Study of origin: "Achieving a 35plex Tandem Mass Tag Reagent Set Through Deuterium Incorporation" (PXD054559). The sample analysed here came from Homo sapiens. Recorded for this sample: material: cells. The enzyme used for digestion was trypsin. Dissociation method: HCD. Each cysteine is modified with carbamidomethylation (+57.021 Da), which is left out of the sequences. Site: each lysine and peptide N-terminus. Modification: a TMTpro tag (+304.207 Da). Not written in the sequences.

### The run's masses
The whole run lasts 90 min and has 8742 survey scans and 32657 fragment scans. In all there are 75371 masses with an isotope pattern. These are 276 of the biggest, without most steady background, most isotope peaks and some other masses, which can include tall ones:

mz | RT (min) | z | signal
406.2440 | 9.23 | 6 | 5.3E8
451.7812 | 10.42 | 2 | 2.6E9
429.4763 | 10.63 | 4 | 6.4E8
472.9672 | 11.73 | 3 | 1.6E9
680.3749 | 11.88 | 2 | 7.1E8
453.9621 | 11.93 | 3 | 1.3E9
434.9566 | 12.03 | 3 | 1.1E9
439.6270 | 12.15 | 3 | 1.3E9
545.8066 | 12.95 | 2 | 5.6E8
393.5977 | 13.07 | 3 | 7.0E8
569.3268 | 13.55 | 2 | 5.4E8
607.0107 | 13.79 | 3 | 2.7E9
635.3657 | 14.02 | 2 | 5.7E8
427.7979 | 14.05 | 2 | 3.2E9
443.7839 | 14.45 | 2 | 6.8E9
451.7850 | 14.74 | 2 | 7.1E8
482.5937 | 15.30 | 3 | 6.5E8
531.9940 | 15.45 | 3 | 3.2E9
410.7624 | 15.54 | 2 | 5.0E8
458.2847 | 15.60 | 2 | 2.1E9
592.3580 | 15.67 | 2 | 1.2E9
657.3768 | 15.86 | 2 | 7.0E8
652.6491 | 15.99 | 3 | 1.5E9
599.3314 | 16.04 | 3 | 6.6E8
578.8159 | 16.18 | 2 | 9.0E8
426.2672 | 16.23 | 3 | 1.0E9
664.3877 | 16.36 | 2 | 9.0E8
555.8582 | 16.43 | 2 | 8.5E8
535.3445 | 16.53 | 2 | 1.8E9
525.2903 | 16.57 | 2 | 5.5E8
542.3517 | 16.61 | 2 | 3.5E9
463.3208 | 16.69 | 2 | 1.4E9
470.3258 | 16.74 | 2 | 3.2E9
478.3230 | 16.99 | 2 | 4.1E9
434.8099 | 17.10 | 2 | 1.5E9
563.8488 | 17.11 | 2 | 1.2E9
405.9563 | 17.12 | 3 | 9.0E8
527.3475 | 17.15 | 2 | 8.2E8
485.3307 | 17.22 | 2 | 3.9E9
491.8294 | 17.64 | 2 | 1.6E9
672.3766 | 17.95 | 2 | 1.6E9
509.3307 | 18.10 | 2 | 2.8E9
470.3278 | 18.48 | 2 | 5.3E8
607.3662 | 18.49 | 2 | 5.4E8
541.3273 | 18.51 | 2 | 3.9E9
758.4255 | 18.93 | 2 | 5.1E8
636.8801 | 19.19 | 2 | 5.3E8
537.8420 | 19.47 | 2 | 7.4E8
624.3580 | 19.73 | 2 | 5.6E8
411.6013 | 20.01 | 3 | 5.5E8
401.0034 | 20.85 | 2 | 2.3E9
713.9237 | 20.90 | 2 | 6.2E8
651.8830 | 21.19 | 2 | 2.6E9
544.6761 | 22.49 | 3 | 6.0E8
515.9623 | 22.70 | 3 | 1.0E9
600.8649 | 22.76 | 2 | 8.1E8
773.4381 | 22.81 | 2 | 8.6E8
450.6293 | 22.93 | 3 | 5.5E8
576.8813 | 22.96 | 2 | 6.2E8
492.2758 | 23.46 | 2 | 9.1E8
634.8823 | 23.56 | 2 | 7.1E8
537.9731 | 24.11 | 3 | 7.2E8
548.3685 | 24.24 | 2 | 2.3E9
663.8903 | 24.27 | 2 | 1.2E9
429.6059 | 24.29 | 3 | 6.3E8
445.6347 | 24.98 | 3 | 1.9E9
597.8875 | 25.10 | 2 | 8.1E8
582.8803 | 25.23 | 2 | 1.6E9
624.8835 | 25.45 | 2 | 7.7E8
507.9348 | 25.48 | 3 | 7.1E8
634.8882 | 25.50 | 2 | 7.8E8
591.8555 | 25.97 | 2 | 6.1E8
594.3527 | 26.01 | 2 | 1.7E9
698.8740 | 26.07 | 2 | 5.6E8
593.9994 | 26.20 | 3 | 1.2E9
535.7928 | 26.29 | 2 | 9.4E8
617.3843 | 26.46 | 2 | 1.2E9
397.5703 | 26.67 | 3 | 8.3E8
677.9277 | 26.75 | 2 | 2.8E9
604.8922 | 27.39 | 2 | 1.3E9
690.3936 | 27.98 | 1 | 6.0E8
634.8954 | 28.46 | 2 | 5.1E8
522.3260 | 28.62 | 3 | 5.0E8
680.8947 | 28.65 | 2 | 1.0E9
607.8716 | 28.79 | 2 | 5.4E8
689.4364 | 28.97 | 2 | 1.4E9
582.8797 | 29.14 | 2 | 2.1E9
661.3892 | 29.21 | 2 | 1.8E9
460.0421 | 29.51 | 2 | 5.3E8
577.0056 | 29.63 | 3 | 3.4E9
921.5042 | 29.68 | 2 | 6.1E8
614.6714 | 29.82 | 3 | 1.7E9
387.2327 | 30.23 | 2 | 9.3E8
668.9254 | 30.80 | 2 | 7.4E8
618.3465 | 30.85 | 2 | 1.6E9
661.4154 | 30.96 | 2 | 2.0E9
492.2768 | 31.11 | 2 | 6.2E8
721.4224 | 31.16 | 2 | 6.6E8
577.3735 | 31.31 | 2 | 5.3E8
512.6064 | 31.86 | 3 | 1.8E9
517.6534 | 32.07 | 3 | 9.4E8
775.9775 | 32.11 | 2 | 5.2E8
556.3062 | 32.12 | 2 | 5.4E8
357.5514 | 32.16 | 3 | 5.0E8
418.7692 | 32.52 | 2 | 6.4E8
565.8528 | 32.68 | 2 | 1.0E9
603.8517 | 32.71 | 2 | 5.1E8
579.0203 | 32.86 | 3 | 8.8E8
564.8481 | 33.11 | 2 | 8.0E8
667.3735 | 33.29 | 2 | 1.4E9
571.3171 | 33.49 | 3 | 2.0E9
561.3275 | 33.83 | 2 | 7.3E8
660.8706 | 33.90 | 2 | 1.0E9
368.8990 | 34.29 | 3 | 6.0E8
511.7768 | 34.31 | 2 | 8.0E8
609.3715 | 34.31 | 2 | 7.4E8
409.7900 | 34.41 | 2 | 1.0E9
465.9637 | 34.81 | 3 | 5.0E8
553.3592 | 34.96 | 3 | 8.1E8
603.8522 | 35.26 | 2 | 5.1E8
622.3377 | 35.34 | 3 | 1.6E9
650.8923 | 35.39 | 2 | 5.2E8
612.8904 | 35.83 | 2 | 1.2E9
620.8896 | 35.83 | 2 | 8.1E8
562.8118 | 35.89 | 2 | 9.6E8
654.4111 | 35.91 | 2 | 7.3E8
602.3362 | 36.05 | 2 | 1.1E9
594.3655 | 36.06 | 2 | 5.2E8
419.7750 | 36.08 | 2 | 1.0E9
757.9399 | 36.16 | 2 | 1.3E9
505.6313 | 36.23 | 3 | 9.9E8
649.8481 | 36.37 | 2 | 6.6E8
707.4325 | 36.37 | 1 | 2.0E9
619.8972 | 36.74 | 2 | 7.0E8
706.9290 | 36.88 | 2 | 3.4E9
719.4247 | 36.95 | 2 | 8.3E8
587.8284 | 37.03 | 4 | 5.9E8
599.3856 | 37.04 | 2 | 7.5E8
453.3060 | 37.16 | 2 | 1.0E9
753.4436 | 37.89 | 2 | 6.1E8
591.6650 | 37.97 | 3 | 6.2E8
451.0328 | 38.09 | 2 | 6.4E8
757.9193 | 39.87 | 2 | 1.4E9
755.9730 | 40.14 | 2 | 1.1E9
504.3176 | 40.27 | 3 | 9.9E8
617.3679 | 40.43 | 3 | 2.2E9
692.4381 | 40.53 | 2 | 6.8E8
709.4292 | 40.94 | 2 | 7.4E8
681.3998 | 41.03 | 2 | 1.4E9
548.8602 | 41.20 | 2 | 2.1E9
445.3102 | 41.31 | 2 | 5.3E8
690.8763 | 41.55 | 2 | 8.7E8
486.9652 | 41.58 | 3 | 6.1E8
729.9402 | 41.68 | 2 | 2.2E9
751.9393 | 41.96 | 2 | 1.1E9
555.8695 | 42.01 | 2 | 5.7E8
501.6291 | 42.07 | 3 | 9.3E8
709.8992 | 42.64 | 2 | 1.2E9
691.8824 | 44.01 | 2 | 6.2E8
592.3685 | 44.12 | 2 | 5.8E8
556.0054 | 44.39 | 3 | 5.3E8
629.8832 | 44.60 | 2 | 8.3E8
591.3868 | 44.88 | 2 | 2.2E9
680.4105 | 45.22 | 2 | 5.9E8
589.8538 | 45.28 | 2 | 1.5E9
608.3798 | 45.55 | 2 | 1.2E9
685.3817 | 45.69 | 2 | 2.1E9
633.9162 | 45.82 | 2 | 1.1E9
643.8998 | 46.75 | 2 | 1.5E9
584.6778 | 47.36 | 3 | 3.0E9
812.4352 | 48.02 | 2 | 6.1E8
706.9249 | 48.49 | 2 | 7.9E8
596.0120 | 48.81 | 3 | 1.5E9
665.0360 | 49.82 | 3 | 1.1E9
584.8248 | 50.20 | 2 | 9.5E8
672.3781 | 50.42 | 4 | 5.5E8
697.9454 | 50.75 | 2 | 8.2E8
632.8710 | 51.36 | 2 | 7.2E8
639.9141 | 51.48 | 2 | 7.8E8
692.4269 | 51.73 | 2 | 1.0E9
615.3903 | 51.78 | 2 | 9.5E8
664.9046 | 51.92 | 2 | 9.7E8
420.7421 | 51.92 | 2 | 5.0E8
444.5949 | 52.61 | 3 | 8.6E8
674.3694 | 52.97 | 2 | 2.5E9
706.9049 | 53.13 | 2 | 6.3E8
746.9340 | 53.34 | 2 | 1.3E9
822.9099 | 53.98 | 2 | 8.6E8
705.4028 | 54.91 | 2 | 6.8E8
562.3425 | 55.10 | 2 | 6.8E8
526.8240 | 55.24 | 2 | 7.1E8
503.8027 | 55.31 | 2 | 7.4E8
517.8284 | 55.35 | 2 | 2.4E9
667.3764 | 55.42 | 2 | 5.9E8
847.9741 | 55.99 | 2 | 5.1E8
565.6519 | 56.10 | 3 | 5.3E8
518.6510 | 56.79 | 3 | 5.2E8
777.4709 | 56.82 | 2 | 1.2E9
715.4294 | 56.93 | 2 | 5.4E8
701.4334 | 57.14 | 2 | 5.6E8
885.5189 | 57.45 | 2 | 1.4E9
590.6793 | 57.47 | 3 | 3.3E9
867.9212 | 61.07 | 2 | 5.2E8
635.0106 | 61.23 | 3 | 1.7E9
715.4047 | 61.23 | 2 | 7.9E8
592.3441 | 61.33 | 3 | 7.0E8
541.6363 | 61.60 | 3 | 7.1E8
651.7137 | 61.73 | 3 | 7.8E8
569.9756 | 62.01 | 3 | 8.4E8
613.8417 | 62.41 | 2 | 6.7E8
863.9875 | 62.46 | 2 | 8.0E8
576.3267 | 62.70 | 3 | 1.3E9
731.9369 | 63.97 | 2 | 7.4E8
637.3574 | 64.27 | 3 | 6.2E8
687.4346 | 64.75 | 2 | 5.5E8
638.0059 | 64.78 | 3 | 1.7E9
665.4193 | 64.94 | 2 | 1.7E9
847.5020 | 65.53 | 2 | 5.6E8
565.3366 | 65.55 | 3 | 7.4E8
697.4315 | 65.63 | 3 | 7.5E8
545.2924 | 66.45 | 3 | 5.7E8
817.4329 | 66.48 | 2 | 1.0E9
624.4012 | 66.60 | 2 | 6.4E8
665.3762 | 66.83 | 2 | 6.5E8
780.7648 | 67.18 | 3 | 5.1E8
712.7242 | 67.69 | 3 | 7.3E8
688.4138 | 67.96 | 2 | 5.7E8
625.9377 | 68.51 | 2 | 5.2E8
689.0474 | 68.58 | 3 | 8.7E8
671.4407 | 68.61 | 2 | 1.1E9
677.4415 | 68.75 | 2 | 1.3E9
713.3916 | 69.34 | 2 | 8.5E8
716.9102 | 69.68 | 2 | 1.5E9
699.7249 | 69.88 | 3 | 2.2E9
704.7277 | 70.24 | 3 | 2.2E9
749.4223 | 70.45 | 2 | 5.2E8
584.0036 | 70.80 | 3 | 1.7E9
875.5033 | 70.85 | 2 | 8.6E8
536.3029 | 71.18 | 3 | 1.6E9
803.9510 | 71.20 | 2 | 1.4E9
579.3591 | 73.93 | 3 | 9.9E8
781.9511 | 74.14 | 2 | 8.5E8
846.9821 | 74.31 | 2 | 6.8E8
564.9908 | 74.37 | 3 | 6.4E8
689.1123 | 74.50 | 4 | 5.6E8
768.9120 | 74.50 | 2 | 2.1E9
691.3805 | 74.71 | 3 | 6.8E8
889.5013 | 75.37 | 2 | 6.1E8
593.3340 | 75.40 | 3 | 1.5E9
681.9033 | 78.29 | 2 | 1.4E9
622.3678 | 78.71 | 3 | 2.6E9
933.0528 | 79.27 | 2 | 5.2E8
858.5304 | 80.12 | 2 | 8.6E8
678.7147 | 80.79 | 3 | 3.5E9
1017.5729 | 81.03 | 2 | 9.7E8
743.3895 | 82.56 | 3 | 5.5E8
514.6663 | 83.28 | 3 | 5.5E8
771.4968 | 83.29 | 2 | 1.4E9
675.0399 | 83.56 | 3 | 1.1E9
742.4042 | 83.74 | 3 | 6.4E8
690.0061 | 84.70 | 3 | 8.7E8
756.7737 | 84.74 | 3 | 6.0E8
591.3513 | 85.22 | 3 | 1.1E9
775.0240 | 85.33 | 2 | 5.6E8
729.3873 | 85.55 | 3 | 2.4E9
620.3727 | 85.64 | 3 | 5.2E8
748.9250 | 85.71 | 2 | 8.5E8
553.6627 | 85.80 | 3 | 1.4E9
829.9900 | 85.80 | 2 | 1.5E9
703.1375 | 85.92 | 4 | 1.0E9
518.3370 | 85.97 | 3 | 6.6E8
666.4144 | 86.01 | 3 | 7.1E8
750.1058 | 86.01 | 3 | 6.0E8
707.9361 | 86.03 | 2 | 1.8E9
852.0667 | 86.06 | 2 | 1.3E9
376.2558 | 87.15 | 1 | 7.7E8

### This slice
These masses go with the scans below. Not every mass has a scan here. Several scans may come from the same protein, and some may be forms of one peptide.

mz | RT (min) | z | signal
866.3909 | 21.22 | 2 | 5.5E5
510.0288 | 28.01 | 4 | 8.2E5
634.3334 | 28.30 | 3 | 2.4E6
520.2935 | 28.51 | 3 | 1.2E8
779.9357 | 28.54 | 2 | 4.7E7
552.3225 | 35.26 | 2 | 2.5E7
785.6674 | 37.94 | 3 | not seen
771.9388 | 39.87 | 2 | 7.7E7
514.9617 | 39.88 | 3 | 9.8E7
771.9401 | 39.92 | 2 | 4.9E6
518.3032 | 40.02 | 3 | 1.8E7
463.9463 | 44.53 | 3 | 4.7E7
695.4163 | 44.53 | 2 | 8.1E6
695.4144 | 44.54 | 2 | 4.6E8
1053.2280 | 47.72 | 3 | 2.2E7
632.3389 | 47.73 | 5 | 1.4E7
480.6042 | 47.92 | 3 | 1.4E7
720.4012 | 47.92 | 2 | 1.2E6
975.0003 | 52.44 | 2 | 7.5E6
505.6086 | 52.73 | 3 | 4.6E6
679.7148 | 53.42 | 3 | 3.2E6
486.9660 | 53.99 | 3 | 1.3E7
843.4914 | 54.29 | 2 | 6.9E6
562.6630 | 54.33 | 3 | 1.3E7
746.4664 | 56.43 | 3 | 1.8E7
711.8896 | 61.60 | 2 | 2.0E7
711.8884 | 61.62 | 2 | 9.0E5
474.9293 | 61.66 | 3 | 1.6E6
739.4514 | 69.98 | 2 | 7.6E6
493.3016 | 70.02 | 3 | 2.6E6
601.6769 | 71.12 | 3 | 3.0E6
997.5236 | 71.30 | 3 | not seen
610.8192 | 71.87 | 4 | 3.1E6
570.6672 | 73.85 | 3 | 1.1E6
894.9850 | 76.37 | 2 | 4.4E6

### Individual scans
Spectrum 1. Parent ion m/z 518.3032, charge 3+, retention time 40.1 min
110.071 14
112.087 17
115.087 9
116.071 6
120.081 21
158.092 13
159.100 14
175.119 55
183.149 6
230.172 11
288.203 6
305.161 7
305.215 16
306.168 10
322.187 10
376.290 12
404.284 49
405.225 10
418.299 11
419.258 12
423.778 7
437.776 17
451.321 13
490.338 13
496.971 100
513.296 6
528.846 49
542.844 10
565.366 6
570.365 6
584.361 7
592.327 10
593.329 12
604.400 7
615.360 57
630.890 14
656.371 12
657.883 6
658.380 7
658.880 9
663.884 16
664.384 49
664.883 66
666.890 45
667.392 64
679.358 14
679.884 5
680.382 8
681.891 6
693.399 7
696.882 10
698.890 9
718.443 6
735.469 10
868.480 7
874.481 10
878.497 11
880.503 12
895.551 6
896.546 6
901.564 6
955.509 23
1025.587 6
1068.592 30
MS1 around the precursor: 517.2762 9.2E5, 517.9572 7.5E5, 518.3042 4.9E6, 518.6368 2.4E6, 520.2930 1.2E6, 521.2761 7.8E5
Peak assignments:
mz,ion
175.119,y_1+
322.187,y_2+
679.358,y_5+
404.284,b_1+
604.400,b_3+
718.443,b_4+
437.776,b_5++
542.844,b_7++
158.092,y_1-NH3+
305.161,y_2-NH3+
405.225,y_3-CH4SO+
615.360,y_5-CH4SO+
376.290,a_1+
496.971,parent-CH4SO+++
112.087,imm. R-NH3
120.081,imm. F
305.215,intact tag
Candidate sequences:
* VLSNRPIM[+15.9949]FR (0.99)

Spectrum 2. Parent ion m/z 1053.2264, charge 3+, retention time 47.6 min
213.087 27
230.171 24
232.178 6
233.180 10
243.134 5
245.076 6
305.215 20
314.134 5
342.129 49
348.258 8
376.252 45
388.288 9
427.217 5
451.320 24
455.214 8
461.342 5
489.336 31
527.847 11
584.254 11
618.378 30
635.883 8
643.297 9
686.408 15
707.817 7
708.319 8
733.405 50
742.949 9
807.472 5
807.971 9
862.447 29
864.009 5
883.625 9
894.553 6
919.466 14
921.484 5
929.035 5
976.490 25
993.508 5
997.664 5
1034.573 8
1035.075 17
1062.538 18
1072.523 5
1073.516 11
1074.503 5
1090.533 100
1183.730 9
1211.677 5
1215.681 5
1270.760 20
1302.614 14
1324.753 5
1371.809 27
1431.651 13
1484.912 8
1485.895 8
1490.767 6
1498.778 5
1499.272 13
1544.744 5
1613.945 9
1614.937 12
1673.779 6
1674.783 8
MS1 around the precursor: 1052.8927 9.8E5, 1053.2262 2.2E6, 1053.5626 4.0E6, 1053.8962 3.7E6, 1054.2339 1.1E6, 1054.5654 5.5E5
Peak assignments:
mz,ion
451.320,y_1+
883.625,y_2+
997.664,y_3+
527.847,y_4++
1183.730,y_5+
1270.760,y_6+
635.883,y_6++
1371.809,y_7+
686.408,y_7++
742.949,y_8++
1613.945,y_9+
807.472,y_9++
864.009,y_10++
1034.573,y_13++
376.252,b_1+
489.336,b_2+
618.378,b_3+
733.405,b_4+
862.447,b_5+
919.466,b_6+
976.490,b_7+
1090.533,b_8+
1302.614,b_10+
1431.651,b_11+
1544.744,b_12+
1673.779,b_13+
1072.523,b_8-H2O+
1073.516,b_8-NH3+
348.258,a_1+
461.342,a_2+
1062.538,a_8+
213.087,int. PD
243.134,int. IE
245.076,int. ED
342.129,int. PDE
455.214,int. PDEI
584.254,int. PDEIE
305.215,intact tag
807.971,y_9++ isotope
1035.075,y_13++ isotope
1614.937,y_9+ isotope
1674.783,b_13+ isotope
Candidate sequences:
* AIEDEGGNPDEIEITSEGNKK (0.99)

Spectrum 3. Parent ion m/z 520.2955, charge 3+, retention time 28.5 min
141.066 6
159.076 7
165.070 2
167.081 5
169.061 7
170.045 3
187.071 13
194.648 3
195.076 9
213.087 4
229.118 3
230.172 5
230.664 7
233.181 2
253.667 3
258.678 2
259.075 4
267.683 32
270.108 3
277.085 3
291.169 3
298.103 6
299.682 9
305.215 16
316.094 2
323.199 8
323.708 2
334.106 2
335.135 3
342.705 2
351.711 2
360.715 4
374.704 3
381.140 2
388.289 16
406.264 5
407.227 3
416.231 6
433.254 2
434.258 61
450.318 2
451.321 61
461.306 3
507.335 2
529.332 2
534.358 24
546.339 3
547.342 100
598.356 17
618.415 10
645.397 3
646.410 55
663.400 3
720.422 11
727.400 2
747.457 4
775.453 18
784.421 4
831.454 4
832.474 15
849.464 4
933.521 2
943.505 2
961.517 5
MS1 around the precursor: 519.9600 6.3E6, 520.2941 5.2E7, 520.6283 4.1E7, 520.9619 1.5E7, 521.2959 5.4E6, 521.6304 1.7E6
Peak assignments:
mz,ion
451.321,y_1+
598.356,y_2+
299.682,y_2++
727.400,y_3+
784.421,y_4+
434.258,b_1+
547.342,b_2+
646.410,b_3+
775.453,b_4+
832.474,b_5+
961.517,b_6+
534.358,y_2-CH4SO+
267.683,y_2-CH4SO++
291.169,y_2-NH3++
663.400,y_3-CH4SO+
720.422,y_4-CH4SO+
849.464,y_5-CH4SO+
529.332,b_2-H2O+
943.505,b_6-H2O+
406.264,a_1+
618.415,a_3+
747.457,a_4+
933.521,a_6+
159.076,int. EG-CO
169.061,int. EG-H2O
187.071,int. EG
229.118,int. VE
259.075,int. EM[+15.9949]-H2O
277.085,int. EM[+15.9949]
316.094,int. GEM[+15.9949]-H2O
334.106,int. GEM[+15.9949]
305.215,intact tag
Candidate sequences:
* ELVEGEM[+15.9949]K (0.99)

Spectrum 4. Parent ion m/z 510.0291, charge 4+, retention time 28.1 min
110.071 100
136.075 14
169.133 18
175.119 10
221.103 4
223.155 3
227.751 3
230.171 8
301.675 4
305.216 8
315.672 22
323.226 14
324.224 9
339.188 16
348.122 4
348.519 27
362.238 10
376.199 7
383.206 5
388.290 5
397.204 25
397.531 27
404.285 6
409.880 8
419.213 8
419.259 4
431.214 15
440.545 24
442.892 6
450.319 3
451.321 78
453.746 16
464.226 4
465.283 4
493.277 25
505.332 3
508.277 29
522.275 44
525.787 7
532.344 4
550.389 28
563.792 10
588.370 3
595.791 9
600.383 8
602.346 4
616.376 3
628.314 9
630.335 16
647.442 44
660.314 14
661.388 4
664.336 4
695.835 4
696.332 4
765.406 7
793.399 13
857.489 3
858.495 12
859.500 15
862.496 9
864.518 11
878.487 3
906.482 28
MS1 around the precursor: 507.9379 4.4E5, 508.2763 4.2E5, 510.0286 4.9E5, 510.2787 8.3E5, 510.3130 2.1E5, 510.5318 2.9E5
Peak assignments:
mz,ion
451.321,y_1+
550.389,y_2+
647.442,y_3+
324.224,y_3++
362.238,b_1+
493.277,b_2+
630.335,b_3+
315.672,b_3++
793.399,b_4+
397.204,b_4++
906.482,b_5+
453.746,b_5++
522.275,b_6++
348.519,b_6+++
595.791,b_7++
397.531,b_7+++
660.314,b_8++
440.545,b_8+++
695.835,b_9++
464.226,b_9+++
465.283,a_2+
602.346,a_3+
765.406,a_4+
878.487,a_5+
348.122,int. M[+15.9949]EA
110.071,imm. H
136.075,imm. Y
305.216,intact tag
696.332,b_9++ isotope
Candidate sequences:
* GMHYLHM[+15.9949]EAPVK (0.99)

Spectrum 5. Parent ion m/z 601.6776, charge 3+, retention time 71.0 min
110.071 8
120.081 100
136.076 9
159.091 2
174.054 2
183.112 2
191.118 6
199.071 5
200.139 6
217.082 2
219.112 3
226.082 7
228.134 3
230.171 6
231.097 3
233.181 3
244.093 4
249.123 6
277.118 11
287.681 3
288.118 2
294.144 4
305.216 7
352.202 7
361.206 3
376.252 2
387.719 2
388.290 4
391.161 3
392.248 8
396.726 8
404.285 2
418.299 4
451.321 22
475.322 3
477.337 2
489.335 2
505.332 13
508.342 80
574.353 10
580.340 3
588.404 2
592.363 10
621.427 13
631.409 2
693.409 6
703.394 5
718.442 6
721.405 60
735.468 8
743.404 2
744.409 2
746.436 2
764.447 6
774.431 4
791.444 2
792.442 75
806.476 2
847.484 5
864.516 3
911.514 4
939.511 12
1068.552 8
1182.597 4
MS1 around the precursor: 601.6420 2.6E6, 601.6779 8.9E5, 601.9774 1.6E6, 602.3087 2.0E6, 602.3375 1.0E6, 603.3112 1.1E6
Peak assignments:
mz,ion
451.321,y_1+
508.342,y_2+
621.427,y_3+
735.468,y_4+
864.516,y_5+
392.248,b_1+
505.332,b_2+
592.363,b_3+
721.405,b_4+
792.442,b_5+
939.511,b_6+
1068.552,b_7+
1182.597,b_8+
718.442,y_4-NH3+
847.484,y_5-NH3+
574.353,b_3-H2O+
703.394,b_4-H2O+
774.431,b_5-H2O+
477.337,a_2+
693.409,a_4+
764.447,a_5+
911.514,a_6+
191.118,int. AF-CO
199.071,int. SE-H2O
200.139,int. NL-CO
217.082,int. SE
219.112,int. AF
226.082,int. EN-H2O
228.134,int. NL
244.093,int. EN
249.123,int. FE-CO
277.118,int. FE
288.118,int. SEA
391.161,int. FEN
120.081,imm. F
305.216,intact tag
Candidate sequences:
* SLSEAFENLGK (0.99)

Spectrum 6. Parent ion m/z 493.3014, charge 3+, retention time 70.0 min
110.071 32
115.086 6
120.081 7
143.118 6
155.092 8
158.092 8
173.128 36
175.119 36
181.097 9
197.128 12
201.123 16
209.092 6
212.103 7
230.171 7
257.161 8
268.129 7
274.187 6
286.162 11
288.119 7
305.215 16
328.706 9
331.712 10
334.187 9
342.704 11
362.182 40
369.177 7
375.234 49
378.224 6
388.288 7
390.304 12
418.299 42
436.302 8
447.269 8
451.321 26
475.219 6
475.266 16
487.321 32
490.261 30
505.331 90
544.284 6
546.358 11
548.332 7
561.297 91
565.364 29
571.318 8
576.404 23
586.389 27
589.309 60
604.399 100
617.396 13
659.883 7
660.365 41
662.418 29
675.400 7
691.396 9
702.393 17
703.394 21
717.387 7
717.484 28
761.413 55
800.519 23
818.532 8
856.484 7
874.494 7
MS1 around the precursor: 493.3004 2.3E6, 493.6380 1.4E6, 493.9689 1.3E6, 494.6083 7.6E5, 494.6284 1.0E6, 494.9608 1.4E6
Peak assignments:
mz,ion
175.119,y_1+
274.187,y_2+
375.234,y_3+
490.261,y_4+
561.297,y_5+
660.365,y_6+
761.413,y_7+
874.494,y_8+
418.299,b_1+
505.331,b_2+
604.399,b_3+
717.484,b_4+
818.532,b_5+
158.092,y_1-NH3+
257.161,y_2-NH3+
856.484,y_8-H2O+
487.321,b_2-H2O+
586.389,b_3-H2O+
800.519,b_5-H2O+
390.304,a_1+
576.404,a_3+
173.128,int. TV-CO
201.123,int. TV
288.119,int. ADT
305.215,intact tag
Candidate sequences:
* ISVLTVADTVR (0.99)

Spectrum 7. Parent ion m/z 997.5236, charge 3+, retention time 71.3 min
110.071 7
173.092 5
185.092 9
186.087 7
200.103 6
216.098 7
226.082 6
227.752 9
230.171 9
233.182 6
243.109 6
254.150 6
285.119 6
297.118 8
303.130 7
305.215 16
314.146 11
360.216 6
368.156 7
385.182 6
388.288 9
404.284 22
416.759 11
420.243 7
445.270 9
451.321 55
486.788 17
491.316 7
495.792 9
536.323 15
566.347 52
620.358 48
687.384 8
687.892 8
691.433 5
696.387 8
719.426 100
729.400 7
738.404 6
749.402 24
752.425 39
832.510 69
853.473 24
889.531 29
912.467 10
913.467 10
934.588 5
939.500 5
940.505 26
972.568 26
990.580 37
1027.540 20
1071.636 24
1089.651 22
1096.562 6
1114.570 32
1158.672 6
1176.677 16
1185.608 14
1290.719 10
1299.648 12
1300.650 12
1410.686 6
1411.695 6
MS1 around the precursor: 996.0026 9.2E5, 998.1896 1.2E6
Peak assignments:
mz,ion
451.321,y_1+
566.347,y_2+
752.425,y_3+
853.473,y_4+
940.505,y_5+
1027.540,y_6+
1114.570,y_7+
1185.608,y_8+
1299.648,y_9+
404.284,b_1+
491.316,b_2+
620.358,b_3+
719.426,b_4+
832.510,b_5+
889.531,b_6+
990.580,b_7+
1089.651,b_8+
1176.677,b_9+
1290.719,b_10+
1096.562,y_7-H2O+
1410.686,y_10-NH3+
972.568,b_7-H2O+
1071.636,b_8-H2O+
1158.672,b_9-H2O+
691.433,a_4+
173.092,int. TA
186.087,int. NA
200.103,int. AQ
216.098,int. NT
243.109,int. QN
285.119,int. SNT-H2O
303.130,int. SNT
314.146,int. AQN
385.182,int. AQNA
305.215,intact tag
1300.650,y_9+ isotope
1411.695,y_10-NH3+ isotope
Candidate sequences:
* VSEVIGTVSNTTAQNASSSTWDK (0.99)

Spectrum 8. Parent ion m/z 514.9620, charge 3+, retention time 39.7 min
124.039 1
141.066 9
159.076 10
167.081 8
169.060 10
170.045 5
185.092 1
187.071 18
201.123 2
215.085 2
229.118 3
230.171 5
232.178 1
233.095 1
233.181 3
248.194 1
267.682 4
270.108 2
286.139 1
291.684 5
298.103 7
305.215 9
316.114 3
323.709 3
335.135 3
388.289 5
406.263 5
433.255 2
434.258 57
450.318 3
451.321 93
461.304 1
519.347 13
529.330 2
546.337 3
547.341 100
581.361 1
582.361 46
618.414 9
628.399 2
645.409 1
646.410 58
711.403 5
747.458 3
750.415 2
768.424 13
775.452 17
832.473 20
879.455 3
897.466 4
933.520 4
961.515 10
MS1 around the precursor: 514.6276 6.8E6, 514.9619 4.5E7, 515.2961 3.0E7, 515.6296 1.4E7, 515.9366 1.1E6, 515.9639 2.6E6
Compared with scan 3, the neutral mass is about 16.00 Da lighter. The peaks in common include scan 3's b_1+, b_2+, b_3+, b_4+, b_5+, b_6+ and y_1+. Moved by the same mass, divided by the ion's charge: that scan's y_2+ to 582.361, y_2++ to 291.684, y_3+ to 711.403, y_4+ to 768.424.
Peak assignments:
mz,ion
451.321,y_1+
582.361,y_2+
291.684,y_2++
711.403,y_3+
768.424,y_4+
897.466,y_5+
434.258,b_1+
547.341,b_2+
646.410,b_3+
775.452,b_4+
832.473,b_5+
961.515,b_6+
750.415,y_4-H2O+
879.455,y_5-H2O+
529.330,b_2-H2O+
628.399,b_3-H2O+
406.263,a_1+
519.347,a_2+
618.414,a_3+
747.458,a_4+
933.520,a_6+
159.076,int. EG-CO
169.060,int. EG-H2O
187.071,int. EG
201.123,int. VE-CO
229.118,int. VE
286.139,int. VEG
298.103,int. EGE-H2O
316.114,int. EGE
305.215,intact tag
Candidate sequences:
* ELVEGEMK (0.99)

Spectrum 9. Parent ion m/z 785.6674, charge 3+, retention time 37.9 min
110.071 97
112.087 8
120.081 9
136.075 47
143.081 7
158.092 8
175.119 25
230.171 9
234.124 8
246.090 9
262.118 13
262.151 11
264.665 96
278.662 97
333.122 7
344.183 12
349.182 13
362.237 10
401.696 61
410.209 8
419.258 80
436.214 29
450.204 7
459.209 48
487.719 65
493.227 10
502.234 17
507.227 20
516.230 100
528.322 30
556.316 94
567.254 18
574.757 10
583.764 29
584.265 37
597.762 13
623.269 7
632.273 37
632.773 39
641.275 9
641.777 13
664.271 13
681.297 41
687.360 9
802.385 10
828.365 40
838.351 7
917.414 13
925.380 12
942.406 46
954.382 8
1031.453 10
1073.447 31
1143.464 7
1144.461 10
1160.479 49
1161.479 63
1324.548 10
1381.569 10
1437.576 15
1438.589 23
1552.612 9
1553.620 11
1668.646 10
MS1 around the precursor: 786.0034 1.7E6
Peak assignments:
mz,ion
175.119,y_1+
262.151,y_2+
349.182,y_3+
436.214,y_4+
567.254,y_5+
681.297,y_6+
828.365,y_7+
942.406,y_8+
1073.447,y_9+
1160.479,y_10+
1437.576,y_13+
1552.612,y_14+
362.237,b_1+
419.258,b_2+
556.316,b_3+
278.662,b_3++
687.360,b_4+
344.183,b_4++
802.385,b_5+
401.696,b_5++
917.414,b_6+
459.209,b_6++
487.719,b_7++
1031.453,b_8+
516.230,b_8++
597.762,b_9++
641.275,b_10++
158.092,y_1-NH3+
664.271,y_6-NH3+
925.380,y_8-NH3+
1143.464,y_10-NH3+
450.204,b_6-H2O++
507.227,b_8-H2O++
632.273,b_10-H2O++
528.322,a_3+
234.124,int. NF-CO
246.090,int. MN
262.118,int. NF
333.122,int. SMN
110.071,imm. H
112.087,imm. R-NH3
120.081,imm. F
136.075,imm. Y
632.773,b_10-H2O++ isotope
641.777,b_10++ isotope
1144.461,y_10-NH3+ isotope
1161.479,y_10+ isotope
1438.589,y_13+ isotope
1553.620,y_14+ isotope
Candidate sequences:
* GGHMDDGGYSMNFNMSSSR isolated at M+1 (0.90)

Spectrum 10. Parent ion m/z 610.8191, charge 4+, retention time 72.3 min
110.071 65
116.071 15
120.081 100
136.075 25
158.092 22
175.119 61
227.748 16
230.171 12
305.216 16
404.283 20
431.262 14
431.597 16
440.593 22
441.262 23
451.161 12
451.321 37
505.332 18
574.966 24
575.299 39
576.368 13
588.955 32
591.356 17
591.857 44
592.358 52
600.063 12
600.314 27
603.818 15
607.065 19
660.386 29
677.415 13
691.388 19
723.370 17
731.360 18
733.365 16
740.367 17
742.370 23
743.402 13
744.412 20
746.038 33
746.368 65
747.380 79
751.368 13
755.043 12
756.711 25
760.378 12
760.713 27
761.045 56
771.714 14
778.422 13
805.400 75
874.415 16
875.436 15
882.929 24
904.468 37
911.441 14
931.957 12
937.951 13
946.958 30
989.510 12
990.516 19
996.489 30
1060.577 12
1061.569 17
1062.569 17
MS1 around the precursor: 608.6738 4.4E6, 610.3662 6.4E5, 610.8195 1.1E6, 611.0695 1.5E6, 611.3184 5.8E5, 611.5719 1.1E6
Peak assignments: no assignments
Candidate sequences: no reliable match

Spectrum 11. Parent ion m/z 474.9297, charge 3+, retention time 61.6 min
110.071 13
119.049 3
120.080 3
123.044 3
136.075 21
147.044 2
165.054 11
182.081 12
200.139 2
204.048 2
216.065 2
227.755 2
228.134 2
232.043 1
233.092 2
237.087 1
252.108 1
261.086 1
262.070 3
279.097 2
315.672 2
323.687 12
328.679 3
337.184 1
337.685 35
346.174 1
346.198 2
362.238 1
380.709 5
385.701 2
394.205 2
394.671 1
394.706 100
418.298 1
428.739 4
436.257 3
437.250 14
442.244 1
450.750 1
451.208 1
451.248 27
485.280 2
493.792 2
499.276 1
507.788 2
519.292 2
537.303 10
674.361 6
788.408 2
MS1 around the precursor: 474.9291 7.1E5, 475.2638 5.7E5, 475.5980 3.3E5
Peak assignments:
mz,ion
182.081,y_1+
436.257,b_1+
537.303,b_2+
674.361,b_3+
337.685,b_3++
788.408,b_4+
394.706,b_4++
451.248,b_5++
507.788,b_6++
279.097,y_2-NH3+
519.292,b_2-H2O+
328.679,b_3-H2O++
385.701,b_4-H2O++
442.244,b_5-H2O++
499.276,b_6-NH3++
200.139,int. NL-CO
228.134,int. NL
252.108,int. HN
110.071,imm. H
136.075,imm. Y
Candidate sequences:
* MTHNLLLNY (0.99)

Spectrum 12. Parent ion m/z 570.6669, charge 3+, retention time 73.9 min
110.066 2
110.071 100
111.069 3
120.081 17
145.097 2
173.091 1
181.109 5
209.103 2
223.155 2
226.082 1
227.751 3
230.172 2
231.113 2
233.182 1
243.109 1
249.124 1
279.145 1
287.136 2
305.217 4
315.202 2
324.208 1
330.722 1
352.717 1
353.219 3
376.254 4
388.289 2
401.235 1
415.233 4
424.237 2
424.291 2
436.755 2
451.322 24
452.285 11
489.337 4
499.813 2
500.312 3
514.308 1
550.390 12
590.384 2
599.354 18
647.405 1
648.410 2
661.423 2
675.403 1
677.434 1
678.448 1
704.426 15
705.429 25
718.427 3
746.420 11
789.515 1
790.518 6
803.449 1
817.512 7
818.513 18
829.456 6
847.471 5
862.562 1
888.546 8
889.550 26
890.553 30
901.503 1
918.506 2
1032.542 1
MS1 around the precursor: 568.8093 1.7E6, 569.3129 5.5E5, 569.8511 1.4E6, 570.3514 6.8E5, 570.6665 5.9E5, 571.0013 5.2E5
Peak assignments:
mz,ion
451.322,y_1+
550.390,y_2+
678.448,y_3+
452.285,b_1+
599.354,b_2+
746.420,b_3+
847.471,b_4+
918.506,b_5+
1032.542,b_6+
661.423,y_3-NH3+
829.456,b_4-H2O+
424.291,a_1+
718.427,a_3+
287.136,int. TAN
120.081,imm. F
305.217,intact tag
Candidate sequences:
* FFFTANQVK (0.99)

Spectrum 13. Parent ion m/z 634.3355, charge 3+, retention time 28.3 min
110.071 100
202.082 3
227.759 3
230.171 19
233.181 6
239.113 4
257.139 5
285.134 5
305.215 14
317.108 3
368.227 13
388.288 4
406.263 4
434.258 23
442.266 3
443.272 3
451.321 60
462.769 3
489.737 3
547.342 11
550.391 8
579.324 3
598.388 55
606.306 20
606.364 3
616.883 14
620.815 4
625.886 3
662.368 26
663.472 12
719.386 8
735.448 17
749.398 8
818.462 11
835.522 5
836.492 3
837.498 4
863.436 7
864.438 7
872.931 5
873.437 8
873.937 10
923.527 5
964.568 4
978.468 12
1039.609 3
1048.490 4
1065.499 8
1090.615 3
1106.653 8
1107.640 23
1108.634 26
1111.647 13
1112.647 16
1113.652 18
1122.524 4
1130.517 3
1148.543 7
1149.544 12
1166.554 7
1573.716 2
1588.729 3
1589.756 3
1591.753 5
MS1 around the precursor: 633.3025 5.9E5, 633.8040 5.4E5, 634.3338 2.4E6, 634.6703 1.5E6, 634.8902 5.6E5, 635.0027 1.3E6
Peak assignments:
mz,ion
451.321,y_1+
598.388,y_2+
735.448,y_3+
368.227,y_3++
836.492,y_4+
923.527,y_5+
434.258,b_1+
547.342,b_2+
662.368,b_3+
749.398,b_4+
863.436,b_5+
978.468,b_6+
1065.499,b_7+
1166.554,b_8+
1148.543,b_8-H2O+
406.263,a_1+
202.082,int. SN
239.113,int. TH
257.139,int. HF-CO
285.134,int. HF
317.108,int. DSN
110.071,imm. H
305.215,intact tag
864.438,b_5+ isotope
Candidate sequences:
* ELDSNDSTHFK (0.99)

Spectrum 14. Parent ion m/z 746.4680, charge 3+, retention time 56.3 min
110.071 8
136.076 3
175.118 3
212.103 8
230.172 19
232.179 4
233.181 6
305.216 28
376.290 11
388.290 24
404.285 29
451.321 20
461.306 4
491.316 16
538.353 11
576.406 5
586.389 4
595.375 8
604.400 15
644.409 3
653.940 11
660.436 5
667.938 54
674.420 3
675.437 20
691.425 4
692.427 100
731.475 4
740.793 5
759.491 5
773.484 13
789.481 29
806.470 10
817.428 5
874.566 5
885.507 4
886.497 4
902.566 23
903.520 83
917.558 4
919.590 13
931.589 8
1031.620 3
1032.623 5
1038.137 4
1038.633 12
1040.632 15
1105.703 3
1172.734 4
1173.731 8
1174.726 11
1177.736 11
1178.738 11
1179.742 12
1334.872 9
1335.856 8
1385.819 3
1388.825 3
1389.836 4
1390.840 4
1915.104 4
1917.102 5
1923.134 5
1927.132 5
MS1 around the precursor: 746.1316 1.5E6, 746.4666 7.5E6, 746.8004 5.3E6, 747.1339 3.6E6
Peak assignments:
mz,ion
451.321,y_1+
538.353,y_2+
595.375,y_3+
692.427,y_4+
806.470,y_5+
903.520,y_6+
917.558,y_12++
404.285,b_1+
491.316,b_2+
604.400,b_3+
675.437,b_4+
789.481,b_5+
902.566,b_6+
1334.872,b_7+
667.938,b_7++
773.484,b_9++
674.420,y_4-H2O+
885.507,y_6-H2O+
886.497,y_6-NH3+
586.389,b_3-H2O+
376.290,a_1+
576.406,a_3+
874.566,a_6+
740.793,parent-NH3+++
212.103,int. PN
644.409,int. KPN
660.436,int. NLK
731.475,int. ANLK
305.216,intact tag
Candidate sequences:
* VSLANLKPNPGSK (0.99)

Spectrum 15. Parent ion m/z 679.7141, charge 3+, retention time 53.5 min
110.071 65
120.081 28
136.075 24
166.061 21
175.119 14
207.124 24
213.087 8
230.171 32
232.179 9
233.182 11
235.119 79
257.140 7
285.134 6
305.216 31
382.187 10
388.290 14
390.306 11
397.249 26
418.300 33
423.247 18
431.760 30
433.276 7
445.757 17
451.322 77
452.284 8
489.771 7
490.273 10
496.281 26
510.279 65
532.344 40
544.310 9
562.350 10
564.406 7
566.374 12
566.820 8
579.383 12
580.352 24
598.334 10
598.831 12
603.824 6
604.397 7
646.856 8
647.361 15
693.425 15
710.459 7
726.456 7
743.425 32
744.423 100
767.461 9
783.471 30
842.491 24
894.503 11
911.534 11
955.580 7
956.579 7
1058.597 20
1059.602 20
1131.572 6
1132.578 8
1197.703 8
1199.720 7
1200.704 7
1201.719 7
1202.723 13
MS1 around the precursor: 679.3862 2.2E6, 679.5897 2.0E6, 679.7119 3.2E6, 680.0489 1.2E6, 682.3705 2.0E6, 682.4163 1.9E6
Peak assignments:
mz,ion
451.322,y_1+
579.383,y_2+
726.456,y_3+
783.471,y_4+
911.534,y_5+
1058.597,y_6+
598.334,y_7++
646.856,y_8++
418.300,b_1+
532.344,b_2+
744.423,b_4+
489.771,b_6++
562.350,y_2-NH3+
894.503,y_5-NH3+
390.306,a_1+
382.187,int. PHF
110.071,imm. H
120.081,imm. F
305.216,intact tag
490.273,b_6++ isotope
598.831,y_7++ isotope
647.361,y_8++ isotope
1059.602,y_6+ isotope
Candidate sequences:
* LNPDPHFQGFQK isolated at M+1 (0.99)

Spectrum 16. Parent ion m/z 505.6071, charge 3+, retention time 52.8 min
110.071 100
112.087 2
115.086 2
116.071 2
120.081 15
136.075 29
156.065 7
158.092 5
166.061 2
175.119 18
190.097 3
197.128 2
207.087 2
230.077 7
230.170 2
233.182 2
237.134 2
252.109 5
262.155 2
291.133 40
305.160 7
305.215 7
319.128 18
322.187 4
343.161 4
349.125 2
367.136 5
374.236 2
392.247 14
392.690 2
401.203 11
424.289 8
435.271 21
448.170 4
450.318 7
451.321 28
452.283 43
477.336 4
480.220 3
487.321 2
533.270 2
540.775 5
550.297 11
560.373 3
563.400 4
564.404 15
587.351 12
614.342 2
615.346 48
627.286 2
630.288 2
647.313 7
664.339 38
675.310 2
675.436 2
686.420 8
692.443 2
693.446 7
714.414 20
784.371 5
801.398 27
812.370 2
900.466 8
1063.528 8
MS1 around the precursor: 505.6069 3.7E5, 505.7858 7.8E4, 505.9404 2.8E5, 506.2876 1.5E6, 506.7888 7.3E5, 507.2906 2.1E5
Peak assignments:
mz,ion
175.119,y_1+
322.187,y_2+
435.271,y_3+
550.297,y_4+
664.339,y_5+
801.398,y_6+
401.203,y_6++
900.466,y_7+
1063.528,y_8+
452.283,b_1+
615.346,b_2+
714.414,b_3+
540.775,b_6++
158.092,y_1-NH3+
305.160,y_2-NH3+
533.270,y_4-NH3+
647.313,y_5-NH3+
784.371,y_6-NH3+
392.690,y_6-NH3++
424.289,a_1+
587.351,a_2+
686.420,a_3+
230.077,int. ND
237.134,int. VH
252.109,int. HN
343.161,int. NDI
367.136,int. HND
480.220,int. HNDI
110.071,imm. H
112.087,imm. R-NH3
120.081,imm. F
136.075,imm. Y
305.215,intact tag
Candidate sequences:
* FYVHNDIFR (0.99)

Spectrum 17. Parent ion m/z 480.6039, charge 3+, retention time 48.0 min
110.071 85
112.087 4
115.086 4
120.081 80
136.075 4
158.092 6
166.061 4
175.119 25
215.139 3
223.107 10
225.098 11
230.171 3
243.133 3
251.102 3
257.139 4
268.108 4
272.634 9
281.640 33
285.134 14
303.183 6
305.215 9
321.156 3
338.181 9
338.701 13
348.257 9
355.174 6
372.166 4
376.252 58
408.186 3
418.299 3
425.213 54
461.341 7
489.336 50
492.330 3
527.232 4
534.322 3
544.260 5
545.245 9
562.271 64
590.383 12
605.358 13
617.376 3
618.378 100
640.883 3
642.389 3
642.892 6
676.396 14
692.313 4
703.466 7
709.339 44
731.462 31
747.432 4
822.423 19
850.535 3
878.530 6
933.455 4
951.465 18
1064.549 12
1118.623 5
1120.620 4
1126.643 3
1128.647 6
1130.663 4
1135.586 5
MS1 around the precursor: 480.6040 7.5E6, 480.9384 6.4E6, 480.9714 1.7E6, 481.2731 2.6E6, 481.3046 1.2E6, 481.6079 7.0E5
Peak assignments:
mz,ion
175.119,y_1+
338.181,y_2+
425.213,y_3+
562.271,y_4+
281.640,y_4++
709.339,y_5+
355.174,y_5++
822.423,y_6+
951.465,y_7+
1064.549,y_8+
376.252,b_1+
489.336,b_2+
618.378,b_3+
731.462,b_4+
878.530,b_5+
158.092,y_1-NH3+
321.156,y_2-NH3+
408.186,y_3-NH3+
544.260,y_4-H2O+
545.245,y_4-NH3+
272.634,y_4-H2O++
692.313,y_5-NH3+
933.455,y_7-H2O+
348.257,a_1+
461.341,a_2+
590.383,a_3+
703.466,a_4+
850.535,a_5+
215.139,int. IE-CO
223.107,int. SY-CO
225.098,int. HS
243.133,int. IE
251.102,int. SY
257.139,int. FH-CO
285.134,int. FH
372.166,int. FHS
110.071,imm. H
112.087,imm. R-NH3
120.081,imm. F
136.075,imm. Y
305.215,intact tag
Candidate sequences:
* AIELFHSYR (0.99)

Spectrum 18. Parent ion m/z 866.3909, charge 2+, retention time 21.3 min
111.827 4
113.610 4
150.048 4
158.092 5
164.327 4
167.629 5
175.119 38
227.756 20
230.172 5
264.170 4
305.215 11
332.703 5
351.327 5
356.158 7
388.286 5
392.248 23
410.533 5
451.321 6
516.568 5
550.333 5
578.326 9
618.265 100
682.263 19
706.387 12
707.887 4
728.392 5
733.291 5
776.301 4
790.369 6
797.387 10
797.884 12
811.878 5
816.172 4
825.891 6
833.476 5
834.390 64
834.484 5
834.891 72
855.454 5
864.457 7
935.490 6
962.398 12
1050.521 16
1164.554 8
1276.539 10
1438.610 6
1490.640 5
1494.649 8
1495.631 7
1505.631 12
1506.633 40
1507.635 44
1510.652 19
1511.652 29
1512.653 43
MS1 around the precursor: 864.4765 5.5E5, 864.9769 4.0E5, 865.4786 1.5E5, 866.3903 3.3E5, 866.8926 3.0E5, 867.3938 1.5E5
Peak assignments:
mz,ion
175.119,y_1+
682.263,y_6+
392.248,b_1+
578.326,b_2+
706.387,b_3+
864.457,b_5+
935.490,b_6+
1050.521,b_7+
1164.554,b_9+
158.092,y_1-NH3+
618.265,y_6-CH4SO+
733.291,y_7-CH4SO+
962.398,y_10-CH4SO+
1276.539,y_12-CH4SO+
550.333,a_2+
834.390,parent-CH4SO++
305.215,intact tag
834.891,parent-CH4SO++ isotope
Candidate sequences:
* SWQGTADGGM[+15.9949]MDR (0.50)
* SWQGTADGGMM[+15.9949]DR (0.45)
Too few site-determining ions to place the modification firmly.

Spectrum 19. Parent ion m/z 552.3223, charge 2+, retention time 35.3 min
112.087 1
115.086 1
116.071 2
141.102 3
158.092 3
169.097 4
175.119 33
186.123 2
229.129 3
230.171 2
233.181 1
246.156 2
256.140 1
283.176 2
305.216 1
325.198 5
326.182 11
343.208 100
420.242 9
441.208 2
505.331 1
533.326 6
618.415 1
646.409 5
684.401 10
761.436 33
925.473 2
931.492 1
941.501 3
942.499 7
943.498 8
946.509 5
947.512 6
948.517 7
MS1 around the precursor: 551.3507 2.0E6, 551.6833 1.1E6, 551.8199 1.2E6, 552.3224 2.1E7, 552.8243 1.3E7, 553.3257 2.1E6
Peak assignments:
mz,ion
175.119,y_1+
246.156,y_2+
343.208,y_3+
684.401,y_6+
420.242,b_1+
533.326,b_2+
646.409,b_3+
761.436,b_4+
158.092,y_1-NH3+
229.129,y_2-NH3+
325.198,y_3-H2O+
326.182,y_3-NH3+
441.208,y_4-NH3+
505.331,a_2+
618.415,a_3+
141.102,int. PA-CO
169.097,int. PA
112.087,imm. R-NH3
305.216,intact tag
Candidate sequences:
* DLLDPAR (0.99)

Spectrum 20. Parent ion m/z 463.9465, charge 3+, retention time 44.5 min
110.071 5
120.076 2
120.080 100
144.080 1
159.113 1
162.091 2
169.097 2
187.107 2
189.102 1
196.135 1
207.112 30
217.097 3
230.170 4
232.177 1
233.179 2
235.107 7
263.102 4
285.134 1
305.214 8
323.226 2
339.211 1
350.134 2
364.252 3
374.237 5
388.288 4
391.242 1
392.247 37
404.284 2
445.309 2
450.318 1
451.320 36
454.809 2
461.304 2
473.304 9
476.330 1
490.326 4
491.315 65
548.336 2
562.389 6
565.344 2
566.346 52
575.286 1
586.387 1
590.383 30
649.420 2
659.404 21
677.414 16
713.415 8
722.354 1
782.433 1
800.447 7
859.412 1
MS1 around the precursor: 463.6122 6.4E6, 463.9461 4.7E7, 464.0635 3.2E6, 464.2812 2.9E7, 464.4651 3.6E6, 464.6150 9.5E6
Peak assignments:
mz,ion
451.320,y_1+
566.346,y_2+
713.415,y_3+
800.447,y_4+
392.247,b_1+
491.315,b_2+
590.383,b_3+
677.414,b_4+
548.336,y_2-H2O+
782.433,y_4-H2O+
473.304,b_2-H2O+
659.404,b_4-H2O+
364.252,a_1+
562.389,a_3+
649.420,a_4+
159.113,int. VS-CO
169.097,int. VS-H2O
187.107,int. VS
207.112,int. SF-CO
217.097,int. SF-H2O
235.107,int. SF
263.102,int. FD
350.134,int. SFD
120.080,imm. F
305.214,intact tag
Candidate sequences:
* SVVSFDK (0.99)

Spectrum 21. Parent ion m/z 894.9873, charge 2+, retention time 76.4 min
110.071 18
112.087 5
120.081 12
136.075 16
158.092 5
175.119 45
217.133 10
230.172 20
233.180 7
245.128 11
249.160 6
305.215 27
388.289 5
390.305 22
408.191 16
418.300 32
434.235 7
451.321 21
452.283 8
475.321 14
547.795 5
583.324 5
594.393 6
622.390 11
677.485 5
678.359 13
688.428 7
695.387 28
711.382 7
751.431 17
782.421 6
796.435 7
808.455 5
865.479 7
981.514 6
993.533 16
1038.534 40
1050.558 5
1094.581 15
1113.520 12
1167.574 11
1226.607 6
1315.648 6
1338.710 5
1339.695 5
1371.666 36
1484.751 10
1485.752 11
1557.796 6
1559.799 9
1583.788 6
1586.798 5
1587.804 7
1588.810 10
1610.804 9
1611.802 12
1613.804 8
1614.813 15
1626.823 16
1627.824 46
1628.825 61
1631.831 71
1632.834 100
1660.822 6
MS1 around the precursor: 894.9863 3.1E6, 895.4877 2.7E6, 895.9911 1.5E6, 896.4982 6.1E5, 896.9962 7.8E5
Peak assignments:
mz,ion
175.119,y_1+
695.387,y_5+
796.435,y_6+
981.514,y_8+
1038.534,y_9+
1167.574,y_10+
1371.666,y_12+
418.300,b_1+
475.321,b_2+
622.390,b_3+
751.431,b_4+
808.455,b_5+
865.479,b_6+
993.533,b_7+
1094.581,b_8+
1338.710,b_10+
158.092,y_1-NH3+
434.235,y_3-NH3+
678.359,y_5-NH3+
1484.751,b_11-NH3+
390.305,a_1+
594.393,a_3+
408.191,int. PFY
112.087,imm. R-NH3
120.081,imm. F
136.075,imm. Y
305.215,intact tag
1485.752,b_11-NH3+ isotope
Candidate sequences:
* LGFEGGQTPFYIR (0.99)

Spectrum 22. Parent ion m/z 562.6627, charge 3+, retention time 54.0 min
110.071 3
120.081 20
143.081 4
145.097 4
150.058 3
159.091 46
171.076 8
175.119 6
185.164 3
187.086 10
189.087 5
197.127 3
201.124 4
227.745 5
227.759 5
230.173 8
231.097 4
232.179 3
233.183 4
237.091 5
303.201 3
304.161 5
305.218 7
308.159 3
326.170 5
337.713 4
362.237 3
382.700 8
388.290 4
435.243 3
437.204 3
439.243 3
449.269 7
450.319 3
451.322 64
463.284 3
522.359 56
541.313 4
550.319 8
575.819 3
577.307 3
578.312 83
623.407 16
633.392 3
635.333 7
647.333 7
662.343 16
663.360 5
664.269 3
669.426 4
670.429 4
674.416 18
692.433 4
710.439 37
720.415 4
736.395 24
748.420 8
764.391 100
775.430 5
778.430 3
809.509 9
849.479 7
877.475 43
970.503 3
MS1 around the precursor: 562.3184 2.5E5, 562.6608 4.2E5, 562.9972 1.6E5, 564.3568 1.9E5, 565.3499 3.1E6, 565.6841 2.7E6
Peak assignments:
mz,ion
451.322,y_1+
522.359,y_2+
623.407,y_3+
710.439,y_4+
809.509,y_5+
362.237,b_1+
449.269,b_2+
578.312,b_3+
764.391,b_4+
877.475,b_5+
303.201,y_3-H2O++
692.433,y_4-H2O+
550.319,a_3+
736.395,a_4+
849.479,a_5+
171.076,int. ST-H2O
189.087,int. ST
159.091,imm. W
305.218,intact tag
Candidate sequences:
* GSEWLVSTAK (0.99)

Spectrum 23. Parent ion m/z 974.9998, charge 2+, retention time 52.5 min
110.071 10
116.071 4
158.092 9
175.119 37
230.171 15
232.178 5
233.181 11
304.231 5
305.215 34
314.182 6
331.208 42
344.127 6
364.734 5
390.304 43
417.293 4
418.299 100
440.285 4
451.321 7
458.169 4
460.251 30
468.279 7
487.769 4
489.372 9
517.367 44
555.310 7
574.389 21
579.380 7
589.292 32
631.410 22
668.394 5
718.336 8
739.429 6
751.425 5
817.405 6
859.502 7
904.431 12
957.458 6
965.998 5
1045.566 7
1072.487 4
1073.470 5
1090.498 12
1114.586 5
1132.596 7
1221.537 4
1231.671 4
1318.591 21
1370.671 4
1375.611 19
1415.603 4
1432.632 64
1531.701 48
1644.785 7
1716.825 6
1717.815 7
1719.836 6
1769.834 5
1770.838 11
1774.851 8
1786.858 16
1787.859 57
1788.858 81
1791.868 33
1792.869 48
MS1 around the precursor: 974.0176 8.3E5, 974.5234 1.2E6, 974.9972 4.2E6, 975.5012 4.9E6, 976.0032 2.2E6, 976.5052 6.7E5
Peak assignments:
mz,ion
175.119,y_1+
331.208,y_3+
460.251,y_4+
589.292,y_5+
718.336,y_6+
817.405,y_7+
904.431,y_8+
1090.498,y_10+
1221.537,y_11+
1318.591,y_12+
1375.611,y_13+
1432.632,y_14+
1531.701,y_15+
418.299,b_1+
517.367,b_2+
574.389,b_3+
631.410,b_4+
859.502,b_6+
1045.566,b_8+
1132.596,b_9+
1231.671,b_10+
158.092,y_1-NH3+
314.182,y_3-NH3+
957.458,y_9-H2O+
1072.487,y_10-H2O+
1073.470,y_10-NH3+
1415.603,y_14-NH3+
1114.586,b_9-H2O+
390.304,a_1+
489.372,a_2+
965.998,parent-H2O++
344.127,int. PMD
305.215,intact tag
Candidate sequences:
* LVGGPMDASVEEEGVR (0.99)

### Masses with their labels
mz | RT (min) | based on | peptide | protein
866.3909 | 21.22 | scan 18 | SWQGTADGGM[+15.9949]MDR (site uncertain) | SAFB
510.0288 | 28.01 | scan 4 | GMHYLHM[+15.9949]EAPVK | MAP3K20
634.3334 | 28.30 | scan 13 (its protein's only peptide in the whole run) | ELDSNDSTHFK | CEP162 (rests on one peptide)
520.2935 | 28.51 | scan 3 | ELVEGEM[+15.9949]K | SAFB
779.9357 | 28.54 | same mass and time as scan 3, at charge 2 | ELVEGEM[+15.9949]K | SAFB
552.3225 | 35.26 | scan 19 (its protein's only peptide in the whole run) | DLLDPAR | MAEA (rests on one peptide)
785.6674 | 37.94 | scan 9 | GGHMDDGGYSMNFNMSSSR isolated at M+1 | RBMX (or a close relative)
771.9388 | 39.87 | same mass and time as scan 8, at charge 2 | ELVEGEMK | SAFB
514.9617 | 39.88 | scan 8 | ELVEGEMK | SAFB
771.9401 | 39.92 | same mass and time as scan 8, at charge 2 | ELVEGEMK | SAFB
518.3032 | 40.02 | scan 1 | VLSNRPIM[+15.9949]FR | G3BP1
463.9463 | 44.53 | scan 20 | SVVSFDK | SAFB
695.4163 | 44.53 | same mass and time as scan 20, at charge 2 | SVVSFDK | SAFB
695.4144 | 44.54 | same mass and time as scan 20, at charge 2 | SVVSFDK | SAFB
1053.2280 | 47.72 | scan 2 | AIEDEGGNPDEIEITSEGNKK | SAFB
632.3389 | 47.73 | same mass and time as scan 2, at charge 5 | AIEDEGGNPDEIEITSEGNKK | SAFB
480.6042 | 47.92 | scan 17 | AIELFHSYR | PTPN9
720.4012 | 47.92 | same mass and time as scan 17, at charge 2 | AIELFHSYR | PTPN9
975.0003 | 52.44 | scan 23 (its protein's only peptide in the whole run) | LVGGPMDASVEEEGVR | CST3 (rests on one peptide)
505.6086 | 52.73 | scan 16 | FYVHNDIFR | G3BP1
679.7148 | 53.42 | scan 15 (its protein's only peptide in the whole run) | LNPDPHFQGFQK isolated at M+1 | HJURP (rests on one peptide)
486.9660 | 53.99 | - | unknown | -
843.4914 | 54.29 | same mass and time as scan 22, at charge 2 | GSEWLVSTAK | EARS2
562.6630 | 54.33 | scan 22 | GSEWLVSTAK | EARS2
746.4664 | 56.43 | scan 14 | VSLANLKPNPGSK | MRPL15
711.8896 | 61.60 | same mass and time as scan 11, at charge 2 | MTHNLLLNY | HDAC1 (or a close relative)
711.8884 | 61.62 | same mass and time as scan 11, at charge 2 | MTHNLLLNY | HDAC1 (or a close relative)
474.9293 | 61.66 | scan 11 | MTHNLLLNY | HDAC1 (or a close relative)
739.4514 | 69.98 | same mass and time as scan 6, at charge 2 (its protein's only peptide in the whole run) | ISVLTVADTVR | CACHD1 (rests on one peptide)
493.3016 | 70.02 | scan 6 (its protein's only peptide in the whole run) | ISVLTVADTVR | CACHD1 (rests on one peptide)
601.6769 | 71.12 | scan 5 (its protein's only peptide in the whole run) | SLSEAFENLGK | HJURP (rests on one peptide)
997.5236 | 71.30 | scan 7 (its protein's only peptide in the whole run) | VSEVIGTVSNTTAQNASSSTWDK | ARHGAP32 (rests on one peptide)
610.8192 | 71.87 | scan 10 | unknown | -
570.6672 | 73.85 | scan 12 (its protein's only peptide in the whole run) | FFFTANQVK | USB1 (rests on one peptide)
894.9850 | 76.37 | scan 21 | LGFEGGQTPFYIR | MRPL15

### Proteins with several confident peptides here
- Scans 1 and 16: 2 peptides of Ras GTPase-activating protein-binding protein 1 (G3BP1, Q13283). These scans cover residues 124-132 and 394-403 of its 466 residues.
- Scans 2, 3, 8, 18 and 20: 4 peptides of Scaffold attachment factor B1 (SAFB, Q15424). These scans cover residues 64-84, 165-172, 601-607 and 832-844 of its 915 residues.
- Scans 5 and 15: 2 peptides of Holliday junction recognition protein (HJURP, Q8NCD3). These scans cover residues 496-506 and 627-638 of its 748 residues.
- Scans 14 and 21: 2 peptides of Large ribosomal subunit protein uL15m (MRPL15, Q9P015). These scans cover residues 22-34 and 65-77 of its 296 residues.